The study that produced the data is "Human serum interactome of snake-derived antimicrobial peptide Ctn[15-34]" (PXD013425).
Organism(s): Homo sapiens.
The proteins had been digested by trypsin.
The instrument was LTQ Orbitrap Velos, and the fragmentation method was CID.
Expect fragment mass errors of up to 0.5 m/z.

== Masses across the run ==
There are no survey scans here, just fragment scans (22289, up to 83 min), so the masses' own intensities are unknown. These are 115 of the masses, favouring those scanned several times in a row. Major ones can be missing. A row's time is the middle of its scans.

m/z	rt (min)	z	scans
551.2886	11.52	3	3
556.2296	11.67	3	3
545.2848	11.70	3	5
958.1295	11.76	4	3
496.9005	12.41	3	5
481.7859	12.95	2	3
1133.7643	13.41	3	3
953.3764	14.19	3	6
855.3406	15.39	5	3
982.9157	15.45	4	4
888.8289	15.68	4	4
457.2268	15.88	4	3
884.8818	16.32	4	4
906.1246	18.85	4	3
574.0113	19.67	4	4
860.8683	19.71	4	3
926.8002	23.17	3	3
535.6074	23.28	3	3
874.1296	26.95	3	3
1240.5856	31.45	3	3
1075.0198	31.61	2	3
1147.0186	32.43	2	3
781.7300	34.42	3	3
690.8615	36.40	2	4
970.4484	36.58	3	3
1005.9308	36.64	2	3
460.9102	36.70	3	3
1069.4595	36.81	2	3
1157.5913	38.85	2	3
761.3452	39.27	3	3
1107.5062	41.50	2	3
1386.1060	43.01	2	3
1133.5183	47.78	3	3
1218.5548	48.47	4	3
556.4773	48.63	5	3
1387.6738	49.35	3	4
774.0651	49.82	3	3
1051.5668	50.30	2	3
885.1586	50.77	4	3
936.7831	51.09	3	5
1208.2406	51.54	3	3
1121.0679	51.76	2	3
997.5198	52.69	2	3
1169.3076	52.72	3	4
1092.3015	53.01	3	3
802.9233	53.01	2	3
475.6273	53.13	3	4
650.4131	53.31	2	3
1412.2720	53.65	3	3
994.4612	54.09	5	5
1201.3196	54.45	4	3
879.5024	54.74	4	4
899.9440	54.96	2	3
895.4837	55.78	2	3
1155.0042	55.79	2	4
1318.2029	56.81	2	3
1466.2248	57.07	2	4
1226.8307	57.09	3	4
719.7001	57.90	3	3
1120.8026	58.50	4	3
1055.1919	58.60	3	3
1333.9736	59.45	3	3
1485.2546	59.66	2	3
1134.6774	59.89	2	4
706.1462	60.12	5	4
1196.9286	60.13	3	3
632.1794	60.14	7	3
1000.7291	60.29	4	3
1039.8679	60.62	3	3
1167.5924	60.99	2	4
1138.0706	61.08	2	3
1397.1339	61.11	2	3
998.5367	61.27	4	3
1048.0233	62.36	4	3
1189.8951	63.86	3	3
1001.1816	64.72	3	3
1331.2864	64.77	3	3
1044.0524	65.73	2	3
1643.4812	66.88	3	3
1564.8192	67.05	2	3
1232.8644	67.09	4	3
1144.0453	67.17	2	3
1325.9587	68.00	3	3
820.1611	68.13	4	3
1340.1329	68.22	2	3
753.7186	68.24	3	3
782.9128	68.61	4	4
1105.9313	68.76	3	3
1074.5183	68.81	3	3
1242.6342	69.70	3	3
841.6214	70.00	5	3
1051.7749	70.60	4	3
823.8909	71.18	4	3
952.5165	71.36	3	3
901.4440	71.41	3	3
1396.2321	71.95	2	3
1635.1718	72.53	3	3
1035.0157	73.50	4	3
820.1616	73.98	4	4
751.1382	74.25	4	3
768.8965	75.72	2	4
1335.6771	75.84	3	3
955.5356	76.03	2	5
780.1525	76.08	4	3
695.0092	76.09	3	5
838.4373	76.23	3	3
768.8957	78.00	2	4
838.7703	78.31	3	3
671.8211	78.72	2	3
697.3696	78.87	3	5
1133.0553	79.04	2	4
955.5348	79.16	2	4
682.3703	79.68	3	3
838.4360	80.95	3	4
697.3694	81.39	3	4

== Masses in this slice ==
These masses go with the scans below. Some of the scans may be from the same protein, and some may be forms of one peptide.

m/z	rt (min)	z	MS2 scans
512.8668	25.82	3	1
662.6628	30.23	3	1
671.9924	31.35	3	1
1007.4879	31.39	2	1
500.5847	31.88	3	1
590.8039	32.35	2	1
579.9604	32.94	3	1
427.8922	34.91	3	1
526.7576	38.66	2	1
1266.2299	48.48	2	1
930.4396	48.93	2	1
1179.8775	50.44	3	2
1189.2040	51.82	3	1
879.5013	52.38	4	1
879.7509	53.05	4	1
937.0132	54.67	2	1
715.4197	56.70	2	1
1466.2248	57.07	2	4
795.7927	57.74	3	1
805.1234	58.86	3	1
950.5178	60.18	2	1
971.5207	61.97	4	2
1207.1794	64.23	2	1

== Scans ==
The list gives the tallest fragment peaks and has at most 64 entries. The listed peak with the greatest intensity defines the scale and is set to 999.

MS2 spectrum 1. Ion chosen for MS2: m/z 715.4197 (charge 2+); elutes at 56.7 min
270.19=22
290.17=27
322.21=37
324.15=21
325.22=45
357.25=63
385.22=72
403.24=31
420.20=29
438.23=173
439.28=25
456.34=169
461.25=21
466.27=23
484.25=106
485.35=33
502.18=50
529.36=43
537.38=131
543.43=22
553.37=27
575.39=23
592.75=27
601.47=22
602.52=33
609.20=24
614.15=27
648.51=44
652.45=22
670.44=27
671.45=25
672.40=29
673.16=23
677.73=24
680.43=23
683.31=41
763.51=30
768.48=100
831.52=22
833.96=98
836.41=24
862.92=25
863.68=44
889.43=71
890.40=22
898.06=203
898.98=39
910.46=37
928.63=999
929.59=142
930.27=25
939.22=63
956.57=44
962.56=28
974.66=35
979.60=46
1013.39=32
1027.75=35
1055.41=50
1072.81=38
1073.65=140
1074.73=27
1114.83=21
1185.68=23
Annotated peaks: y3 = 357.25, y4 = 456.34, y7 = 831.52, y8 = 928.63, y9 = 1027.75, b4 = 403.24, b5 = 502.18, b9 = 974.66, b10 = 1073.65, y4-H2O = 438.23, b4-H2O = 385.22, b5-H2O = 484.25, b9-H2O = 956.57, b5-H2O iso1 = 485.35, y8 iso1 = 929.59, b10 iso1 = 1074.73
Likeliest peptide: SS(fo)LSVPYVIVPLK - 35% or S(fo)SLSVPYVIVPLK - 20% or SSLS(fo)VPYVIVPLK - 15% or (fo)-SSLSVPYVIVPLK - 15%

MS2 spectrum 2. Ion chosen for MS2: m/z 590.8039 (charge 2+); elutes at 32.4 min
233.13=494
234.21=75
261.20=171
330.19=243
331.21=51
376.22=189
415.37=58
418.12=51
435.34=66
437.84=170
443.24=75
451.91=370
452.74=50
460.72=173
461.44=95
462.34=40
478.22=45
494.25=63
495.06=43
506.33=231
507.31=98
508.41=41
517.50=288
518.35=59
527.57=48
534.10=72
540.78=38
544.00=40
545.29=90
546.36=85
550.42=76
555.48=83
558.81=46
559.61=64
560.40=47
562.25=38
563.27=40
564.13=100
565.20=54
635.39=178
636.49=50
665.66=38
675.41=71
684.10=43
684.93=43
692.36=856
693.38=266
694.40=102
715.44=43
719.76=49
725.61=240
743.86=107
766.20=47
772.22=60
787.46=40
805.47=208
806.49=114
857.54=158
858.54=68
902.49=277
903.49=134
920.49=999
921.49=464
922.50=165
Annotated peaks: y3 = 435.34, y4 = 506.33, y5 = 635.39, y6 = 692.36, y7 = 805.47, y8 = 920.49, y8++ = 460.72, y9++ = 517.50, b2 = 261.20, b3 = 376.22, b5 = 546.36, b6 = 675.41, y7-H2O = 787.46, y8-H2O = 902.49, y8-H2O++ = 451.91, a2 = 233.13, y4 iso1 = 507.31, y5 iso1 = 636.49, y6 iso1 = 693.38, y7 iso1 = 806.49, y8 iso1 = 921.49
Likeliest peptide: FIS(fo)LGEAC(cam)KK - 90%

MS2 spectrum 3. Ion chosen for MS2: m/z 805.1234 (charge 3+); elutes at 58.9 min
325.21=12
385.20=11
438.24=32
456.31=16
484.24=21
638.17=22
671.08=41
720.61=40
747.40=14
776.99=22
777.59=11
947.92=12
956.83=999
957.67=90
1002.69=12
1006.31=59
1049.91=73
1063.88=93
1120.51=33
Annotated peaks: y13++ = 720.61, y17++ = 956.83, y17+++ = 638.17, y18++ = 1006.31, y19++ = 1063.88, y20++ = 1120.51, b5-H2O = 484.24
Likeliest peptide: SSLS(fo)VPYVIVPLKTGLQEVEVK - 15% or S(fo)SLSVPYVIVPLKTGLQEVEVK - 10% or SS(fo)LSVPYVIVPLKTGLQEVEVK - 10%

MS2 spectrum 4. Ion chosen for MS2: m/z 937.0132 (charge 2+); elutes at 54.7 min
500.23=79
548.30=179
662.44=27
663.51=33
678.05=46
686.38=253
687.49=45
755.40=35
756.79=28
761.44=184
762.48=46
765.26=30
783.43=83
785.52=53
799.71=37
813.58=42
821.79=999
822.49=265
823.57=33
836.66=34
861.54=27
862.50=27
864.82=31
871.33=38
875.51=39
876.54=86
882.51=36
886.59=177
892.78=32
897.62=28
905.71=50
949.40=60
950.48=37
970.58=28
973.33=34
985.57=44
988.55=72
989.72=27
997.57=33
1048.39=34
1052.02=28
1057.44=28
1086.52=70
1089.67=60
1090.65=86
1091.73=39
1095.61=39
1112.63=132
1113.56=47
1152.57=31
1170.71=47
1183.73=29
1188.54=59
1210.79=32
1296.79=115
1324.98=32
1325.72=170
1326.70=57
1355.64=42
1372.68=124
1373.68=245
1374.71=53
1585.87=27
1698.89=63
Annotated peaks: y4 = 548.30, y5 = 662.44, y6 = 761.44, y7 = 876.54, y9 = 1090.65, y12 = 1373.68, y14++ = 821.79, y15++ = 886.59, b4 = 500.23, b7 = 783.43, b9 = 997.57, b10 = 1112.63, b12 = 1325.72, b14 = 1585.87, b15 = 1698.89, b10-NH3 = 1095.61, a7 = 755.40, y6 iso1 = 762.48, y9 iso1 = 1091.73, b10 iso1 = 1113.56, b12 iso1 = 1326.70, y12 iso1 = 1374.71
Likeliest peptide: TELRPGETLN(deam)VNFLLR - 80% or TELRPGETLNVN(deam)FLLR - 20%

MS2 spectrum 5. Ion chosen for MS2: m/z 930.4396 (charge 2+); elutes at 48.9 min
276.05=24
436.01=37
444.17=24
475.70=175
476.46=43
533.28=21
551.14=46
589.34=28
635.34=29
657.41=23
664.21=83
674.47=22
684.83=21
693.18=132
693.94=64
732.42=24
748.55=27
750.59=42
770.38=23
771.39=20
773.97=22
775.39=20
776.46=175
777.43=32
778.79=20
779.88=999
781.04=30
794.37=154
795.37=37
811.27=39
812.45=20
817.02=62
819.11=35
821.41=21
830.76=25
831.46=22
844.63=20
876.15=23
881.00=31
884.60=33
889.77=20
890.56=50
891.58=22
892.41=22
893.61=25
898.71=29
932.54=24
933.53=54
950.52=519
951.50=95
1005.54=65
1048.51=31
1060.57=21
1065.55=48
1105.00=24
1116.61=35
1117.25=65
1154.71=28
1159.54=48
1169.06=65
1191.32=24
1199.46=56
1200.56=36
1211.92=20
Annotated peaks: y3 = 444.17, y5 = 674.47, y7 = 950.52, y7++ = 475.70, y8 = 1065.55, y10++ = 693.18, b5 = 635.34, y5-NH3 = 657.41, y6-NH3 = 770.38, y7-H2O = 932.54, y7-NH3 = 933.53, y8-NH3 = 1048.51, y7 iso1 = 951.50
Likeliest peptide: VFLDC(cam)C(cam)N(deam)YITELRR - 98%

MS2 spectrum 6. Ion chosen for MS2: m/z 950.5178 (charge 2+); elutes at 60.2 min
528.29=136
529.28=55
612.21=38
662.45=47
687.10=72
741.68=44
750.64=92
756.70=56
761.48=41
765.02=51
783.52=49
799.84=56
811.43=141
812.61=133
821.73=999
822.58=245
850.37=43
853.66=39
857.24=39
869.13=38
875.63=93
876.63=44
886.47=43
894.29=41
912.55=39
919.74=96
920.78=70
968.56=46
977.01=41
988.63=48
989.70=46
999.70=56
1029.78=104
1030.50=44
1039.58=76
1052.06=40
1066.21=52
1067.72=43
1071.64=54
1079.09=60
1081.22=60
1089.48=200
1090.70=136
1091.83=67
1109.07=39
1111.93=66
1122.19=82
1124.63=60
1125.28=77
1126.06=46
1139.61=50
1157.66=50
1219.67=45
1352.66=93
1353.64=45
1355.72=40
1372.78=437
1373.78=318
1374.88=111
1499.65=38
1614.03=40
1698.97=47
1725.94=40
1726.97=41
Annotated peaks: y5 = 662.45, y6 = 761.48, y7 = 875.63, y8 = 988.63, y9 = 1089.48, y12 = 1372.78, y12++ = 687.10, y13++ = 765.02, y14++ = 821.73, b4 = 528.29, b7 = 811.43, b8 = 912.55, b10 = 1139.61, b12 = 1352.66, b13 = 1499.65, b13++ = 750.64, b15 = 1725.94, y9-H2O = 1071.64, y12-NH3 = 1355.72, a7 = 783.52, b4 iso1 = 529.28, y7 iso1 = 876.63, b12 iso1 = 1353.64, y12 iso1 = 1373.78, b15 iso1 = 1726.97
Likeliest peptide: T(fo)ELRPGETLNVNFLLR - 50% or (fo)-TELRPGETLNVNFLLR - 40%

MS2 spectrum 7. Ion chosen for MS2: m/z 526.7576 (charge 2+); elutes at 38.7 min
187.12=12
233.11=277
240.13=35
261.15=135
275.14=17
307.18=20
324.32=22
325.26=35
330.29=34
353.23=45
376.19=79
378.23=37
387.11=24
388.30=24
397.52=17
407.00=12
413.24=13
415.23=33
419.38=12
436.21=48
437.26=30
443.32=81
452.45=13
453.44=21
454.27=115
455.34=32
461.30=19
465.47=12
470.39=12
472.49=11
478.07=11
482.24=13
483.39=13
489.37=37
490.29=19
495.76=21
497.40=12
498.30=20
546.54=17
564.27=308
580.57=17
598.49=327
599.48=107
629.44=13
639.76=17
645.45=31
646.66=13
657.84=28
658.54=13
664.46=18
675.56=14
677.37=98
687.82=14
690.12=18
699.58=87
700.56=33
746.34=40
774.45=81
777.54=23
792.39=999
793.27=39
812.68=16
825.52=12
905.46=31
Compared with scan 2, the neutral mass is about 128.09 Da lighter. Recurring here: that scan's b2 and b3. Moved by the same mass, divided by the ion's charge: scan 2's y4 to 378.23 (y3 here), y6 to 564.27 (y5 here), y7 to 677.37 (y6 here), y8 to 792.39 (y7 here), y9++ to 453.44 (y8++ here).
Annotated peaks: y3 = 378.23, y5 = 564.27, y6 = 677.37, y7 = 792.39, y8 = 905.46, y8++ = 453.44, b2 = 261.15, b3 = 376.19, b4 = 489.37, b7 = 746.34, y7-H2O = 774.45, a2 = 233.11, y7 iso1 = 793.27
Likeliest peptide: FIS(fo)LGEAC(cam)K - 90%

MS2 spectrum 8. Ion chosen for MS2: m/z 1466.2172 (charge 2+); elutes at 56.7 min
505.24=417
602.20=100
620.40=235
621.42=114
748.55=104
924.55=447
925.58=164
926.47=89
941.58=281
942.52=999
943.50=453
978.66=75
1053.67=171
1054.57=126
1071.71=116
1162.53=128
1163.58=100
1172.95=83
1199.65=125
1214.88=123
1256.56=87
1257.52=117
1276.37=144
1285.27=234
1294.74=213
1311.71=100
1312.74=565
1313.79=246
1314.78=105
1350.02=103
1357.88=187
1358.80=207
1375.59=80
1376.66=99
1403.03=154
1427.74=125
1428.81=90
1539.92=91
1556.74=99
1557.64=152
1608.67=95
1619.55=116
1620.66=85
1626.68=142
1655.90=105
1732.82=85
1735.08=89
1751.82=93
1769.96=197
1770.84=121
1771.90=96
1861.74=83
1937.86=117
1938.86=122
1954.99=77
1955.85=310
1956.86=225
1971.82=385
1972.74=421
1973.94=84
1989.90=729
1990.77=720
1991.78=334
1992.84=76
Annotated peaks: y5 = 505.24, y6 = 620.40, y7 = 748.55, y9 = 942.52, y11 = 1199.65, y12 = 1312.74, y13 = 1427.74, y14 = 1556.74, y15 = 1655.90, y16 = 1769.96, y17 = 1955.85, y17++ = 978.66, b9 = 1162.53, b11 = 1375.59, b13 = 1619.55, b14 = 1732.82, b16 = 1989.90, y6-H2O = 602.20, y12-H2O = 1294.74, b16-H2O = 1971.82, y6 iso1 = 621.42, y9 iso1 = 943.50, b9 iso1 = 1163.58, y12 iso1 = 1313.79, y13 iso1 = 1428.81, b13 iso1 = 1620.66, y16 iso1 = 1770.84, y17 iso1 = 1956.86, b16-H2O iso1 = 1972.74, b16 iso1 = 1990.77
Likeliest peptide: SEFPESWLWNVEDLKEPPKN(deam)GISTK - 90%

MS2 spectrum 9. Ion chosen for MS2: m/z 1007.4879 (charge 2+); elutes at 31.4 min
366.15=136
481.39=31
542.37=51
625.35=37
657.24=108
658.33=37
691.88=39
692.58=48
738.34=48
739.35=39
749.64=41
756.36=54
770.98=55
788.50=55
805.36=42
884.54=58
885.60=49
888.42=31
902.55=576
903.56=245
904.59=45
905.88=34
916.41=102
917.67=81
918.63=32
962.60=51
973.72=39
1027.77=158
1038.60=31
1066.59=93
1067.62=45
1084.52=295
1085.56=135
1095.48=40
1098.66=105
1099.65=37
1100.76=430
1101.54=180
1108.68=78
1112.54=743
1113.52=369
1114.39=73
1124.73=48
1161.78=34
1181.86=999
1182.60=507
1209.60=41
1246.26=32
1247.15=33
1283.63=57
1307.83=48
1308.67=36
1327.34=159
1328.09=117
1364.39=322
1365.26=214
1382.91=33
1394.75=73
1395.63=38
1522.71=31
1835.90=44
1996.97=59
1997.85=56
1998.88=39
Annotated peaks: y8 = 902.55, y10 = 1098.66, y12 = 1382.91, y12++ = 691.88, y13++ = 749.64, b8 = 916.41, b10 = 1112.54, b11 = 1209.60, b13 = 1394.75, b14 = 1522.71, y8-H2O = 884.54, b10-NH3 = 1095.48, a8 = 888.42, a10 = 1084.52, y8 iso1 = 903.56, y10 iso1 = 1099.65, b10 iso1 = 1113.52, b13 iso1 = 1395.63
Likeliest peptide: S(fo)GQSEDRQPVPGQQMTLK - 20% or SGQS(fo)EDRQPVPGQQMTLK - 15%

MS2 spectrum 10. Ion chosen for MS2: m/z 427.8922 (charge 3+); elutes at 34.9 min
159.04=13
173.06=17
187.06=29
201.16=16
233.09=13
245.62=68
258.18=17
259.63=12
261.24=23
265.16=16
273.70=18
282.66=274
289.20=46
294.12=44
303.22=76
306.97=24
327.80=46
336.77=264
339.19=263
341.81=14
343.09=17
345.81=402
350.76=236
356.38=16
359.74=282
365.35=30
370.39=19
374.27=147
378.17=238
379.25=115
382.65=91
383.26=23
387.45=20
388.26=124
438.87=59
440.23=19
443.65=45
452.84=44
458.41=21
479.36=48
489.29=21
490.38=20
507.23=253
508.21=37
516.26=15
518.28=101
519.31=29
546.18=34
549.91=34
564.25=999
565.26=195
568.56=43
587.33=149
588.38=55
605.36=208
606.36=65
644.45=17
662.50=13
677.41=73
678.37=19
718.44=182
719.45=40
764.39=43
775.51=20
Relative to scan 7, this peptide measures about 229.15 Da heavier. Recurring here: that scan's y3, y5 and y6. Shifted by that mass: scan 7's b3 to 605.36 (b5 here), b4 to 718.44 (b6 here).
Annotated peaks: y3 = 378.17, y4 = 507.23, y5 = 564.25, y5++ = 282.66, y6 = 677.41, y6++ = 339.19, y7 = 764.39, y7++ = 382.65, b4 = 518.28, b5 = 605.36, b5++ = 303.22, b6 = 718.44, b6++ = 359.74, b7 = 775.51, b8++ = 452.84, y2-H2O = 289.20, y4-H2O = 489.29, b5-H2O = 587.33, b6-H2O++ = 350.76, b7++ or b3-NH3 = 388.26, y4 iso1 = 508.21, b4 iso1 = 519.31, y5 iso1 = 565.26, b5-H2O iso1 = 588.38, b5 iso1 = 606.36, y6 iso1 = 678.37, b6 iso1 = 719.45
Likeliest peptide: TRFISLGEAC(cam)K - 99%

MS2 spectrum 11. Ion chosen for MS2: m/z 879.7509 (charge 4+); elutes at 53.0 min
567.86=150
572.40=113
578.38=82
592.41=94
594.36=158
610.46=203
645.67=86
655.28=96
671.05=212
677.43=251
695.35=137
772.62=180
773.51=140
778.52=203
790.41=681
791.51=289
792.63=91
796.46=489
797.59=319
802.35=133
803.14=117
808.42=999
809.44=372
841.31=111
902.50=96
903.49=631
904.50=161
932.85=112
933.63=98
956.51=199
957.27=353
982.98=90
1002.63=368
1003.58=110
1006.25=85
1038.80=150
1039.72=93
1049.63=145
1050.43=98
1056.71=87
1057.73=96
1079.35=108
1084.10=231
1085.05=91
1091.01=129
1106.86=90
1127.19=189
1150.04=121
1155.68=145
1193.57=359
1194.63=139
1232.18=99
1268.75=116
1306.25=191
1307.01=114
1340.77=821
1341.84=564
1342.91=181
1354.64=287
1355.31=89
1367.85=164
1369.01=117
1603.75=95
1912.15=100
Annotated peaks: y9 = 1002.63, y12 = 1340.77, y17 = 1912.15, y17++ = 956.51, y18++ = 1006.25, y19++ = 1049.63, y21++ = 1150.04, y24++ = 1306.25, y25++ = 1354.64, y25+++ = 903.49, y30+++ = 1084.10, b5 = 594.36, b6 = 695.35, b7 = 808.42, b15 = 1603.75, b16+++ = 567.86, b17++ = 932.85, b18+++ = 655.28, b19++ = 1038.80, b6-H2O = 677.43, b20-H2O++ = 1079.35, y12++ or y18+++ = 671.05, y22++ or b22++ = 1193.57, b7 iso1 = 809.44, y9 iso1 = 1003.58, y12 iso1 = 1341.84
Likeliest peptide: HQQTVTIPPKSSLSVPYVIVPLKTGLQEVEVK with an M+1 precursor - 55% or HQQTVTIPPKSSLSVPYVIVPLKTGLQ(deam)EVEVK - 20%

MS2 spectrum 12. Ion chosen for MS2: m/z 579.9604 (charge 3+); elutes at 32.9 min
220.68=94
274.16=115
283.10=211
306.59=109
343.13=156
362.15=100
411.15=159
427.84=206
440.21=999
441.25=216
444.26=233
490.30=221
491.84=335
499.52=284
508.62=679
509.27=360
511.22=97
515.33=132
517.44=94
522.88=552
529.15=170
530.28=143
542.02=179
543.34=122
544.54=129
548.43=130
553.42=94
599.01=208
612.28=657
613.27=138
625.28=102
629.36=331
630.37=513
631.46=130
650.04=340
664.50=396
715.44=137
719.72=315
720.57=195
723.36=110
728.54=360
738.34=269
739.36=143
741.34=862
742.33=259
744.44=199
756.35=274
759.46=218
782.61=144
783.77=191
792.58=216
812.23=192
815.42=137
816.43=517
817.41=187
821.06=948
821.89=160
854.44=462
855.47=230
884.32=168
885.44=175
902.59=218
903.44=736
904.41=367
Annotated peaks: y4 = 440.21, y4++ = 220.68, y6 = 612.28, y6++ = 306.59, y7 = 741.34, y8 = 854.44, y8++ = 427.84, y9++ = 491.84, y10++ = 548.43, y11++ = 599.01, y12++ = 664.50, y13++ = 728.54, y14++ = 792.58, y15++ = 821.06, b3 = 283.10, b4 = 411.15, b7 = 756.35, b9++ = 499.52, b12++ = 650.04, b15++ = 782.61, b6-H2O = 625.28, b9-H2O++ = 490.30, y4 iso1 = 441.25, y6 iso1 = 613.27, y7 iso1 = 742.33, y8 iso1 = 855.47
Likeliest peptide: PGQQMTLKIEGDHGAR - 99%

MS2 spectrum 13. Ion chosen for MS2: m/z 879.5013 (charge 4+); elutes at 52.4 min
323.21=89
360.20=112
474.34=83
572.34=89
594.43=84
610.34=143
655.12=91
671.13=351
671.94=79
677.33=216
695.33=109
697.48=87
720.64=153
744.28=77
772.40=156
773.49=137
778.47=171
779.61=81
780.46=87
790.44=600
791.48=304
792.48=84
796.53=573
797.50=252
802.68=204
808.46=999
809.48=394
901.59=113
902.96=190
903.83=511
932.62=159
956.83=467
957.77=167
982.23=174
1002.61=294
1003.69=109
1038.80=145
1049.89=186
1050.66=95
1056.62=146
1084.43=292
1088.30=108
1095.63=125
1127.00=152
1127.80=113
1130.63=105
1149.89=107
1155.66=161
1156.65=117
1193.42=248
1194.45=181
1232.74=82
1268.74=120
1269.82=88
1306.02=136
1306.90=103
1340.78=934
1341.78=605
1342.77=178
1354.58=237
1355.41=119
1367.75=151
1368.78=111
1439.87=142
Annotated peaks: y4 = 474.34, y8 = 901.59, y12 = 1340.78, y13 = 1439.87, y13++ = 720.64, y17++ = 956.83, y19++ = 1049.89, y21++ = 1149.89, y24++ = 1306.02, y25++ = 1354.58, y31+++ = 1127.00, b5 = 594.43, b6 = 695.33, b7 = 808.46, b15++ = 802.68, b17++ = 932.62, b18++ = 982.23, b19++ = 1038.80, b20++ = 1088.30, b6-H2O = 677.33, a7 = 780.46, y12++ or y18+++ = 671.13, y9 or b9 = 1002.61, y10 or b10 = 1130.63, y22++ or b22++ = 1193.42, b7 iso1 = 809.48, y12 iso1 = 1341.78
Likeliest peptide: HQQTVTIPPKSSLSVPYVIVPLKTGLQEVEVK - 99%

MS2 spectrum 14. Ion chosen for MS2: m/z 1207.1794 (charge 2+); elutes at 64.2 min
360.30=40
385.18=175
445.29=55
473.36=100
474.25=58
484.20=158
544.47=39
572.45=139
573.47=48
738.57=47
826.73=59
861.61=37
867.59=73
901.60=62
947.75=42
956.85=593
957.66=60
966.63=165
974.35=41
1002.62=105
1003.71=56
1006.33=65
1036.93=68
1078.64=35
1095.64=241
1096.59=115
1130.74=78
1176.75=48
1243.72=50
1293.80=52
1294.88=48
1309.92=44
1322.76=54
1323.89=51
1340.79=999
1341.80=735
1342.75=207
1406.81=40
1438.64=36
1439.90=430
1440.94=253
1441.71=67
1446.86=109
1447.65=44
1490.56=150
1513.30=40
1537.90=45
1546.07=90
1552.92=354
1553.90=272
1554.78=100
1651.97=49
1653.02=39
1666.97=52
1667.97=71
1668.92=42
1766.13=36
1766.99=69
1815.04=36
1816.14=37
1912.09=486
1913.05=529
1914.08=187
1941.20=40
Annotated peaks: y8 = 901.60, y9 = 1002.62, y10 = 1130.74, y11 = 1243.72, y12 = 1340.79, y13 = 1439.90, y14 = 1552.92, y15 = 1651.97, y15++ = 826.73, y16 = 1815.04, y17 = 1912.09, y17++ = 956.85, y18++ = 1006.33, b8 = 861.61, y12-H2O = 1322.76, b4-H2O = 385.18, b5-H2O = 484.20, y9 iso1 = 1003.71, y12-H2O iso1 = 1323.89, y12 iso1 = 1341.80, y13 iso1 = 1440.94, y14 iso1 = 1553.90, y15 iso1 = 1653.02, y16 iso1 = 1816.14, y17 iso1 = 1913.05
Likeliest peptide: S(fo)SLSVPYVIVPLKTGLQEVEVK - 25% or SS(fo)LSVPYVIVPLKTGLQEVEVK - 25% or SSLS(fo)VPYVIVPLKTGLQEVEVK - 25% or (fo)-SSLSVPYVIVPLKTGLQEVEVK - 10%

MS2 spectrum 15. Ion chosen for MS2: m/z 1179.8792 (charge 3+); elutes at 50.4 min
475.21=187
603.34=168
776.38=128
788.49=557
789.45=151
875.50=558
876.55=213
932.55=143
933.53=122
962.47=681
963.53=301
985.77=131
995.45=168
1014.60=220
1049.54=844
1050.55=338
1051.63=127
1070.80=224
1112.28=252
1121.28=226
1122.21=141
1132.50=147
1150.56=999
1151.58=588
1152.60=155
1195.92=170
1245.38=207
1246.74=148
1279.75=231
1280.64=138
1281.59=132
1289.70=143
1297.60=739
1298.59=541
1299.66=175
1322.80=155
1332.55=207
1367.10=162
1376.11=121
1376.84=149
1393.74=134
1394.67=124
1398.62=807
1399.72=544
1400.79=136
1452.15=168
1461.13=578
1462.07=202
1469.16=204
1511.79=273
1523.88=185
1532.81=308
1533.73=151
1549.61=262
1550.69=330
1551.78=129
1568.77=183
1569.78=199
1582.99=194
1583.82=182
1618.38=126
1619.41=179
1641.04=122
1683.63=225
Annotated peaks: y4 = 475.21, y5 = 603.34, y7 = 788.49, y8 = 875.50, y9 = 962.47, y10 = 1049.54, y11 = 1150.56, y12 = 1297.60, y13 = 1398.62, y14 = 1511.79, y15 = 1568.77, y19++ = 995.45, y29++ = 1461.13, b14 = 1393.74, b16 = 1549.61, b22++ = 1070.80, b23++ = 1121.28, b25++ = 1245.38, b27++ = 1332.55, b28++ = 1376.11, b32++ = 1582.99, b33++ = 1618.38, b28-NH3++ or b28-H2O++ = 1367.10, y7 iso1 = 789.45, y8 iso1 = 876.55, y9 iso1 = 963.53, y10 iso1 = 1050.55, y11 iso1 = 1151.58, y12 iso1 = 1298.59, b14 iso1 = 1394.67, y13 iso1 = 1399.72, y15 iso1 = 1569.78
Likeliest peptide: ADIGC(cam)TPGSGKDYAGVFSDAGLTFTSSSGQQTAQR - 99%

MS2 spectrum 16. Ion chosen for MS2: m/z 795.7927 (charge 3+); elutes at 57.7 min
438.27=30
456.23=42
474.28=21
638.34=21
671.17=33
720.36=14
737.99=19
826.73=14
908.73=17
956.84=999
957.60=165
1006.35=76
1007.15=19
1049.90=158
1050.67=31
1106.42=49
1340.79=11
Annotated peaks: y12 = 1340.79, y17+++ = 638.34, y19++ = 1049.90, y20++ = 1106.42, y17++ or b18++ = 956.84
Likeliest peptide: SSLSVPYVIVPLKTGLQEVEVK - 90%

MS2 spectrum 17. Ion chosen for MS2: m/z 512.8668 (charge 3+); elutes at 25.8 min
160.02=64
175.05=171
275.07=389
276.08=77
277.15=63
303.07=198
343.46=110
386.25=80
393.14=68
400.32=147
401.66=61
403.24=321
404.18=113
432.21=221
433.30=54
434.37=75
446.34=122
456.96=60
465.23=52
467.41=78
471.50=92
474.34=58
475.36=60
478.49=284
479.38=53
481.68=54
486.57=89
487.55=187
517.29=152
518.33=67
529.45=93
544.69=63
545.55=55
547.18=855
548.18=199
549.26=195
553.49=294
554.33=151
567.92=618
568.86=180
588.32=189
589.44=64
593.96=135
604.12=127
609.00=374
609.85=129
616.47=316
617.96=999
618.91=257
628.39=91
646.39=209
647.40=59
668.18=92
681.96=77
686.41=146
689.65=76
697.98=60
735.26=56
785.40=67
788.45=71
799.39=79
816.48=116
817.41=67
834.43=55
Annotated peaks: y1 = 175.05, y3 = 403.24, y4 = 517.29, y5 = 646.39, y6++ = 401.66, y7++ = 467.41, y9++ = 553.49, y10++ = 609.00, b3 = 432.21, b4 = 547.18, b5 = 604.12, b6 = 735.26, b7++ = 446.34, b9++ = 567.92, b10++ = 616.47, b11++ = 681.96, y3-NH3 = 386.25, y5-H2O = 628.39, y6-NH3 = 785.40, b2-H2O = 303.07, b3 iso1 = 433.30, y4 iso1 = 518.33, b4 iso1 = 548.18, y5 iso1 = 647.40
Likeliest peptide: C(cam)C(cam)E(-h2o)DGMRENPMR - 70% or C(cam)C(cam)ED(-h2o)GMRENPMR - 15%

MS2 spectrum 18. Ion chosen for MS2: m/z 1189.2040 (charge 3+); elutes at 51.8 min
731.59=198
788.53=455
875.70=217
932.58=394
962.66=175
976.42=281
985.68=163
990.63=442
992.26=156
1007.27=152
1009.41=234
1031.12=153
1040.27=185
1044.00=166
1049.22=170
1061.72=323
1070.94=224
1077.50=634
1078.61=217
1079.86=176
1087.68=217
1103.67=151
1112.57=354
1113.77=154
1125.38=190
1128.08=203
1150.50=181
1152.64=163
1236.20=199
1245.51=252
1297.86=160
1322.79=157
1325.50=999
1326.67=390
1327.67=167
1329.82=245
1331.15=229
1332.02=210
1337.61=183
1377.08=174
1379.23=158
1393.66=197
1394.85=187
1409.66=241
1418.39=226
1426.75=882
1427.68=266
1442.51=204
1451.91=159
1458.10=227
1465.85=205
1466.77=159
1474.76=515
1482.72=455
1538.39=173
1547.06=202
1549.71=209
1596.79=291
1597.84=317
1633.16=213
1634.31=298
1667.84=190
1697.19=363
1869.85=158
Annotated peaks: y6 = 731.59, y7 = 788.53, y8 = 875.70, y9 = 990.63, y10 = 1077.50, y13 = 1426.75, y16 = 1667.84, y18 = 1869.85, y19++ = 1009.41, y27+++ = 932.58, y29++ = 1474.76, b13 = 1322.79, b14 = 1393.66, b16 = 1549.71, b20++ = 985.68, b25++ = 1245.51, b29++ = 1418.39, b22-H2O++ = 1061.72, b25-H2O++ = 1236.20, b22++ or y31+++ = 1070.94, y12 or y25++ = 1325.50, y15 or b32++ = 1596.79, y10 iso1 = 1078.61, b14 iso1 = 1394.85, y13 iso1 = 1427.68
Likeliest peptide: ADIGC(cam)TPGSGKDYAGVFSDAGLTFTSS(fo)SGQQTAQR - 15% or ADIGC(cam)TPGSGKDYAGVFSDAGLTFTS(fo)SSGQQTAQR - 10% or ADIGC(cam)TPGSGKDYAGVFSDAGLTFTSSS(fo)GQQTAQR - 10%

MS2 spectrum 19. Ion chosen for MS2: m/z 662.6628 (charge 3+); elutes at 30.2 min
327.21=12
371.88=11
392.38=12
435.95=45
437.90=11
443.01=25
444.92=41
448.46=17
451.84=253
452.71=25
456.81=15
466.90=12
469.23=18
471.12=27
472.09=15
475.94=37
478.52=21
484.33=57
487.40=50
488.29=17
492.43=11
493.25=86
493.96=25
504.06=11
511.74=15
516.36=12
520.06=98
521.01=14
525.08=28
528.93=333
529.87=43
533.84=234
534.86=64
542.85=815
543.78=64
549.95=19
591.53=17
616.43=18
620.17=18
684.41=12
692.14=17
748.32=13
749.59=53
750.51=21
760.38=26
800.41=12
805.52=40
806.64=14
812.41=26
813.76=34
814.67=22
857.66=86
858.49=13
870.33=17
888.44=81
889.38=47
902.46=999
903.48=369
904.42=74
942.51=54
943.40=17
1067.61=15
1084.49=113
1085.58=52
Annotated peaks: y7 = 805.52, y8 = 902.46, y8++ = 451.84, y13++ = 749.59, y15++ = 857.66, b7 = 760.38, b8 = 888.44, b8++ = 444.92, b9++ = 493.25, b10 = 1084.49, b10++ = 542.85, b5-H2O = 471.12, b9-H2O++ = 484.33, b10-H2O++ = 533.84, y7 iso1 = 806.64, b8 iso1 = 889.38, y8 iso1 = 903.48, b10 iso1 = 1085.58
Likeliest peptide: SGQSEDRQPVPGQQMTLK - 99%

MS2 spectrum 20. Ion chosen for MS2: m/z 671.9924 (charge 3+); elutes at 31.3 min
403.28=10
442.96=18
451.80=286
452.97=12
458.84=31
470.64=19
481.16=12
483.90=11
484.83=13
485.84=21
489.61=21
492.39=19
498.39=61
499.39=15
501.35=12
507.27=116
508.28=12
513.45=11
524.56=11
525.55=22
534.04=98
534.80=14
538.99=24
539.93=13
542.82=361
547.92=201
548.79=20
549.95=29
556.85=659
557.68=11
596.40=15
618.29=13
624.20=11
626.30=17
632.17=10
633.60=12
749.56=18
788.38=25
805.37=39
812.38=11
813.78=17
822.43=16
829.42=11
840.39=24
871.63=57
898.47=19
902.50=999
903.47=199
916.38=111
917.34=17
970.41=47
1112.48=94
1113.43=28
Against scan 19, this peptide measures about 27.99 Da heavier. The peaks in common include that scan's y8 and y8++. Shifted by that mass, divided by the ion's charge: that scan's b8 to 916.38, b8++ to 458.84, b9++ to 507.27, b10 to 1112.48, b10++ to 556.85.
Annotated peaks: y8 = 902.50, y8++ = 451.80, y10++ = 549.95, y14+++ = 542.82, y15++ = 871.63, b8 = 916.38, b8++ = 458.84, b9++ = 507.27, b10 = 1112.48, b10++ = 556.85, b9-H2O++ = 498.39, b10-H2O++ = 547.92, y8 iso1 = 903.47, b8 iso1 = 917.34, b10 iso1 = 1113.43
Likeliest peptide: SGQS(fo)EDRQPVPGQQMTLK - 70% or S(fo)GQSEDRQPVPGQQMTLK - 10% or (fo)-SGQSEDRQPVPGQQMTLK - 5%

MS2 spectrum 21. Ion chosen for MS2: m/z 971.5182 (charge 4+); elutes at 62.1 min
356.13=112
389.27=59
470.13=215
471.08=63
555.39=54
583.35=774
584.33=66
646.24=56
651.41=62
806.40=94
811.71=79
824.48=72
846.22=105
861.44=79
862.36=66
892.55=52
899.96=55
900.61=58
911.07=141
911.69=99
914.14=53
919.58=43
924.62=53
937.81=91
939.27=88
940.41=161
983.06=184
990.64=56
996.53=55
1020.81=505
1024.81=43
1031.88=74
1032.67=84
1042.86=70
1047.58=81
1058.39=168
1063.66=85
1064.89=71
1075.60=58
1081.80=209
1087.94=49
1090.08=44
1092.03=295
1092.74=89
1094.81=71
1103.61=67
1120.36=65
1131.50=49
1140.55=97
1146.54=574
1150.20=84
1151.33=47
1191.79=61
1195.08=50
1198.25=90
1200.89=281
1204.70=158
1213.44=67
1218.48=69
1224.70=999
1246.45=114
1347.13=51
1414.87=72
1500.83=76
Annotated peaks: y10 = 1063.66, y15++ = 846.22, y17++ = 939.27, y18++ = 996.53, y20++ = 1081.80, y26+++ = 940.41, y28+++ = 983.06, y29+++ = 1020.81, y30+++ = 1058.39, y31+++ = 1092.03, y32+++ = 1146.54, y33+++ = 1200.89, y34+++ = 1224.70, b7 = 824.48, b17++ = 911.07, b35+++ = 1246.45, b7-H2O = 806.40, b8-H2O = 919.58, b18-H2O++ or b8 = 937.81, b20++ or b10-H2O = 1047.58
Likeliest peptide: LVAYYTLIGASGQREVVADSVWVDVKDSC(cam)VGSLVVK - 90%

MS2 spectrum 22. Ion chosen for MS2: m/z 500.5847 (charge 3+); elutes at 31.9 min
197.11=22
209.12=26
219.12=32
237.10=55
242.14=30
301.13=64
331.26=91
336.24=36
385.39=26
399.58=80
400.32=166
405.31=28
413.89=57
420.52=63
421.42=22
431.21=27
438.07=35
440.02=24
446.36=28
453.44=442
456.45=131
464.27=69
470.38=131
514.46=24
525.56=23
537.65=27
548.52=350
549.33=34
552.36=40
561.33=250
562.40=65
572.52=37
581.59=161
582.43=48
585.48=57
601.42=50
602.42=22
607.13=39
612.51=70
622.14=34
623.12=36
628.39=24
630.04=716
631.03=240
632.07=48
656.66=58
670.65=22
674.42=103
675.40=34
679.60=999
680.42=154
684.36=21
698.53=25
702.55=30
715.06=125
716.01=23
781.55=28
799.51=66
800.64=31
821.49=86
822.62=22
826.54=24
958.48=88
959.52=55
Annotated peaks: y3 = 331.26, y4 = 446.36, y5 = 561.33, y6 = 674.42, y7 = 821.49, y8 = 958.48, y9++ = 548.52, y10++ = 630.04, y11++ = 679.60, y11+++ = 453.44, y12++ = 715.06, b3 = 242.14, b4 = 405.31, b7 = 826.54, b8++ = 470.38, b10++ = 585.48, y5 iso1 = 562.40, y6 iso1 = 675.40, y7 iso1 = 822.62, y8 iso1 = 959.52
Likeliest peptide: AAVYHHFIS(fo)DGVR - 90%

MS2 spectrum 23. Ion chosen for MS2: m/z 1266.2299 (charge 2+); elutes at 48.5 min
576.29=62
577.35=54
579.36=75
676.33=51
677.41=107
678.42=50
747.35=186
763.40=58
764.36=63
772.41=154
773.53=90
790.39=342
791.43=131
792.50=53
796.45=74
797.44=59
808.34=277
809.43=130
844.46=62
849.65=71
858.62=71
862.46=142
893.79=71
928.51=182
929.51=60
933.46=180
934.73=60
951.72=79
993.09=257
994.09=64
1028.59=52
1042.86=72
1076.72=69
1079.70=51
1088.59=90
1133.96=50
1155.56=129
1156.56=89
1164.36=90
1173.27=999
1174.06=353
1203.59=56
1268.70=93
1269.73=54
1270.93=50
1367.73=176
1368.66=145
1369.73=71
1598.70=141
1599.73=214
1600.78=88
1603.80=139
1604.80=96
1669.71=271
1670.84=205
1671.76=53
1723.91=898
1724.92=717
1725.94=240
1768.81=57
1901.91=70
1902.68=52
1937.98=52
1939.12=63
Annotated peaks: y8 = 928.51, y16 = 1723.91, y16++ = 862.46, y18 = 1937.98, y21++ = 1133.96, b7 = 808.34, b15 = 1603.80, b5-H2O = 576.29, b6-H2O = 677.41, b7-H2O = 790.39, b7 iso1 = 809.43, y8 iso1 = 929.51, b15 iso1 = 1604.80, y16 iso1 = 1724.92, y18 iso1 = 1939.12
Likeliest peptide: HQQTVTIPPKSSLSVPYVIVPLK - 60%

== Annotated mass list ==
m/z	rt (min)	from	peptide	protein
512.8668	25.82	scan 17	C(cam)C(cam)E(-h2o)DGMRENPMR (site uncertain)	C3
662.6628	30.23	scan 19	SGQSEDRQPVPGQQMTLK	C3
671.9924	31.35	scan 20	SGQS(fo)EDRQPVPGQQMTLK (site uncertain)	C3
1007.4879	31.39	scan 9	S(fo)GQSEDRQPVPGQQMTLK (only a guess)	C3, if the peptide is right
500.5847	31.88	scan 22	AAVYHHFIS(fo)DGVR	C3
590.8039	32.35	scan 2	FIS(fo)LGEAC(cam)KK	C3
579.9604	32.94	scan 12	PGQQMTLKIEGDHGAR	C3
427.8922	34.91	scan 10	TRFISLGEAC(cam)K	C3
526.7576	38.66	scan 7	FIS(fo)LGEAC(cam)K	C3
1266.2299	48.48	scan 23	HQQTVTIPPKSSLSVPYVIVPLK (uncertain)	C3, if the peptide is right
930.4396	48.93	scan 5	VFLDC(cam)C(cam)N(deam)YITELRR	C3
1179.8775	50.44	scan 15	ADIGC(cam)TPGSGKDYAGVFSDAGLTFTSSSGQQTAQR	C3
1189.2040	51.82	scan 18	ADIGC(cam)TPGSGKDYAGVFSDAGLTFTSS(fo)SGQQTAQR (only a guess)	C3, if the peptide is right
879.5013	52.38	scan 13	HQQTVTIPPKSSLSVPYVIVPLKTGLQEVEVK	C3
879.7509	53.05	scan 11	HQQTVTIPPKSSLSVPYVIVPLKTGLQEVEVK with an M+1 precursor (uncertain)	C3, if the peptide is right
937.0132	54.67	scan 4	TELRPGETLN(deam)VNFLLR (site uncertain)	C3
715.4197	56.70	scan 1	SS(fo)LSVPYVIVPLK (site uncertain)	C3
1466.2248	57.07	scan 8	SEFPESWLWNVEDLKEPPKN(deam)GISTK	C3
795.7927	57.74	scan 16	SSLSVPYVIVPLKTGLQEVEVK	C3
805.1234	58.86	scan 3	SSLS(fo)VPYVIVPLKTGLQEVEVK (only a guess)	C3, if the peptide is right
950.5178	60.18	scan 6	T(fo)ELRPGETLNVNFLLR (site uncertain)	C3
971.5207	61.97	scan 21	LVAYYTLIGASGQREVVADSVWVDVKDSC(cam)VGSLVVK	C3
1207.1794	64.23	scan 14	S(fo)SLSVPYVIVPLKTGLQEVEVK (site uncertain)	C3

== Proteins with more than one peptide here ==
- Scans 1, 2, 4, 5, 6, 7, 8, 10, 12, 13, 14, 15, 16, 17, 19, 20, 21 and 22: 15 peptides of Complement C3 (C3, P01024). These scans cover residues 463-478, 531-592, 623-657, 693-704, 711-736, 765-789 and 882-926 of its 1663 residues. Scans 3, 9, 11, 18 and 23 may belong here too.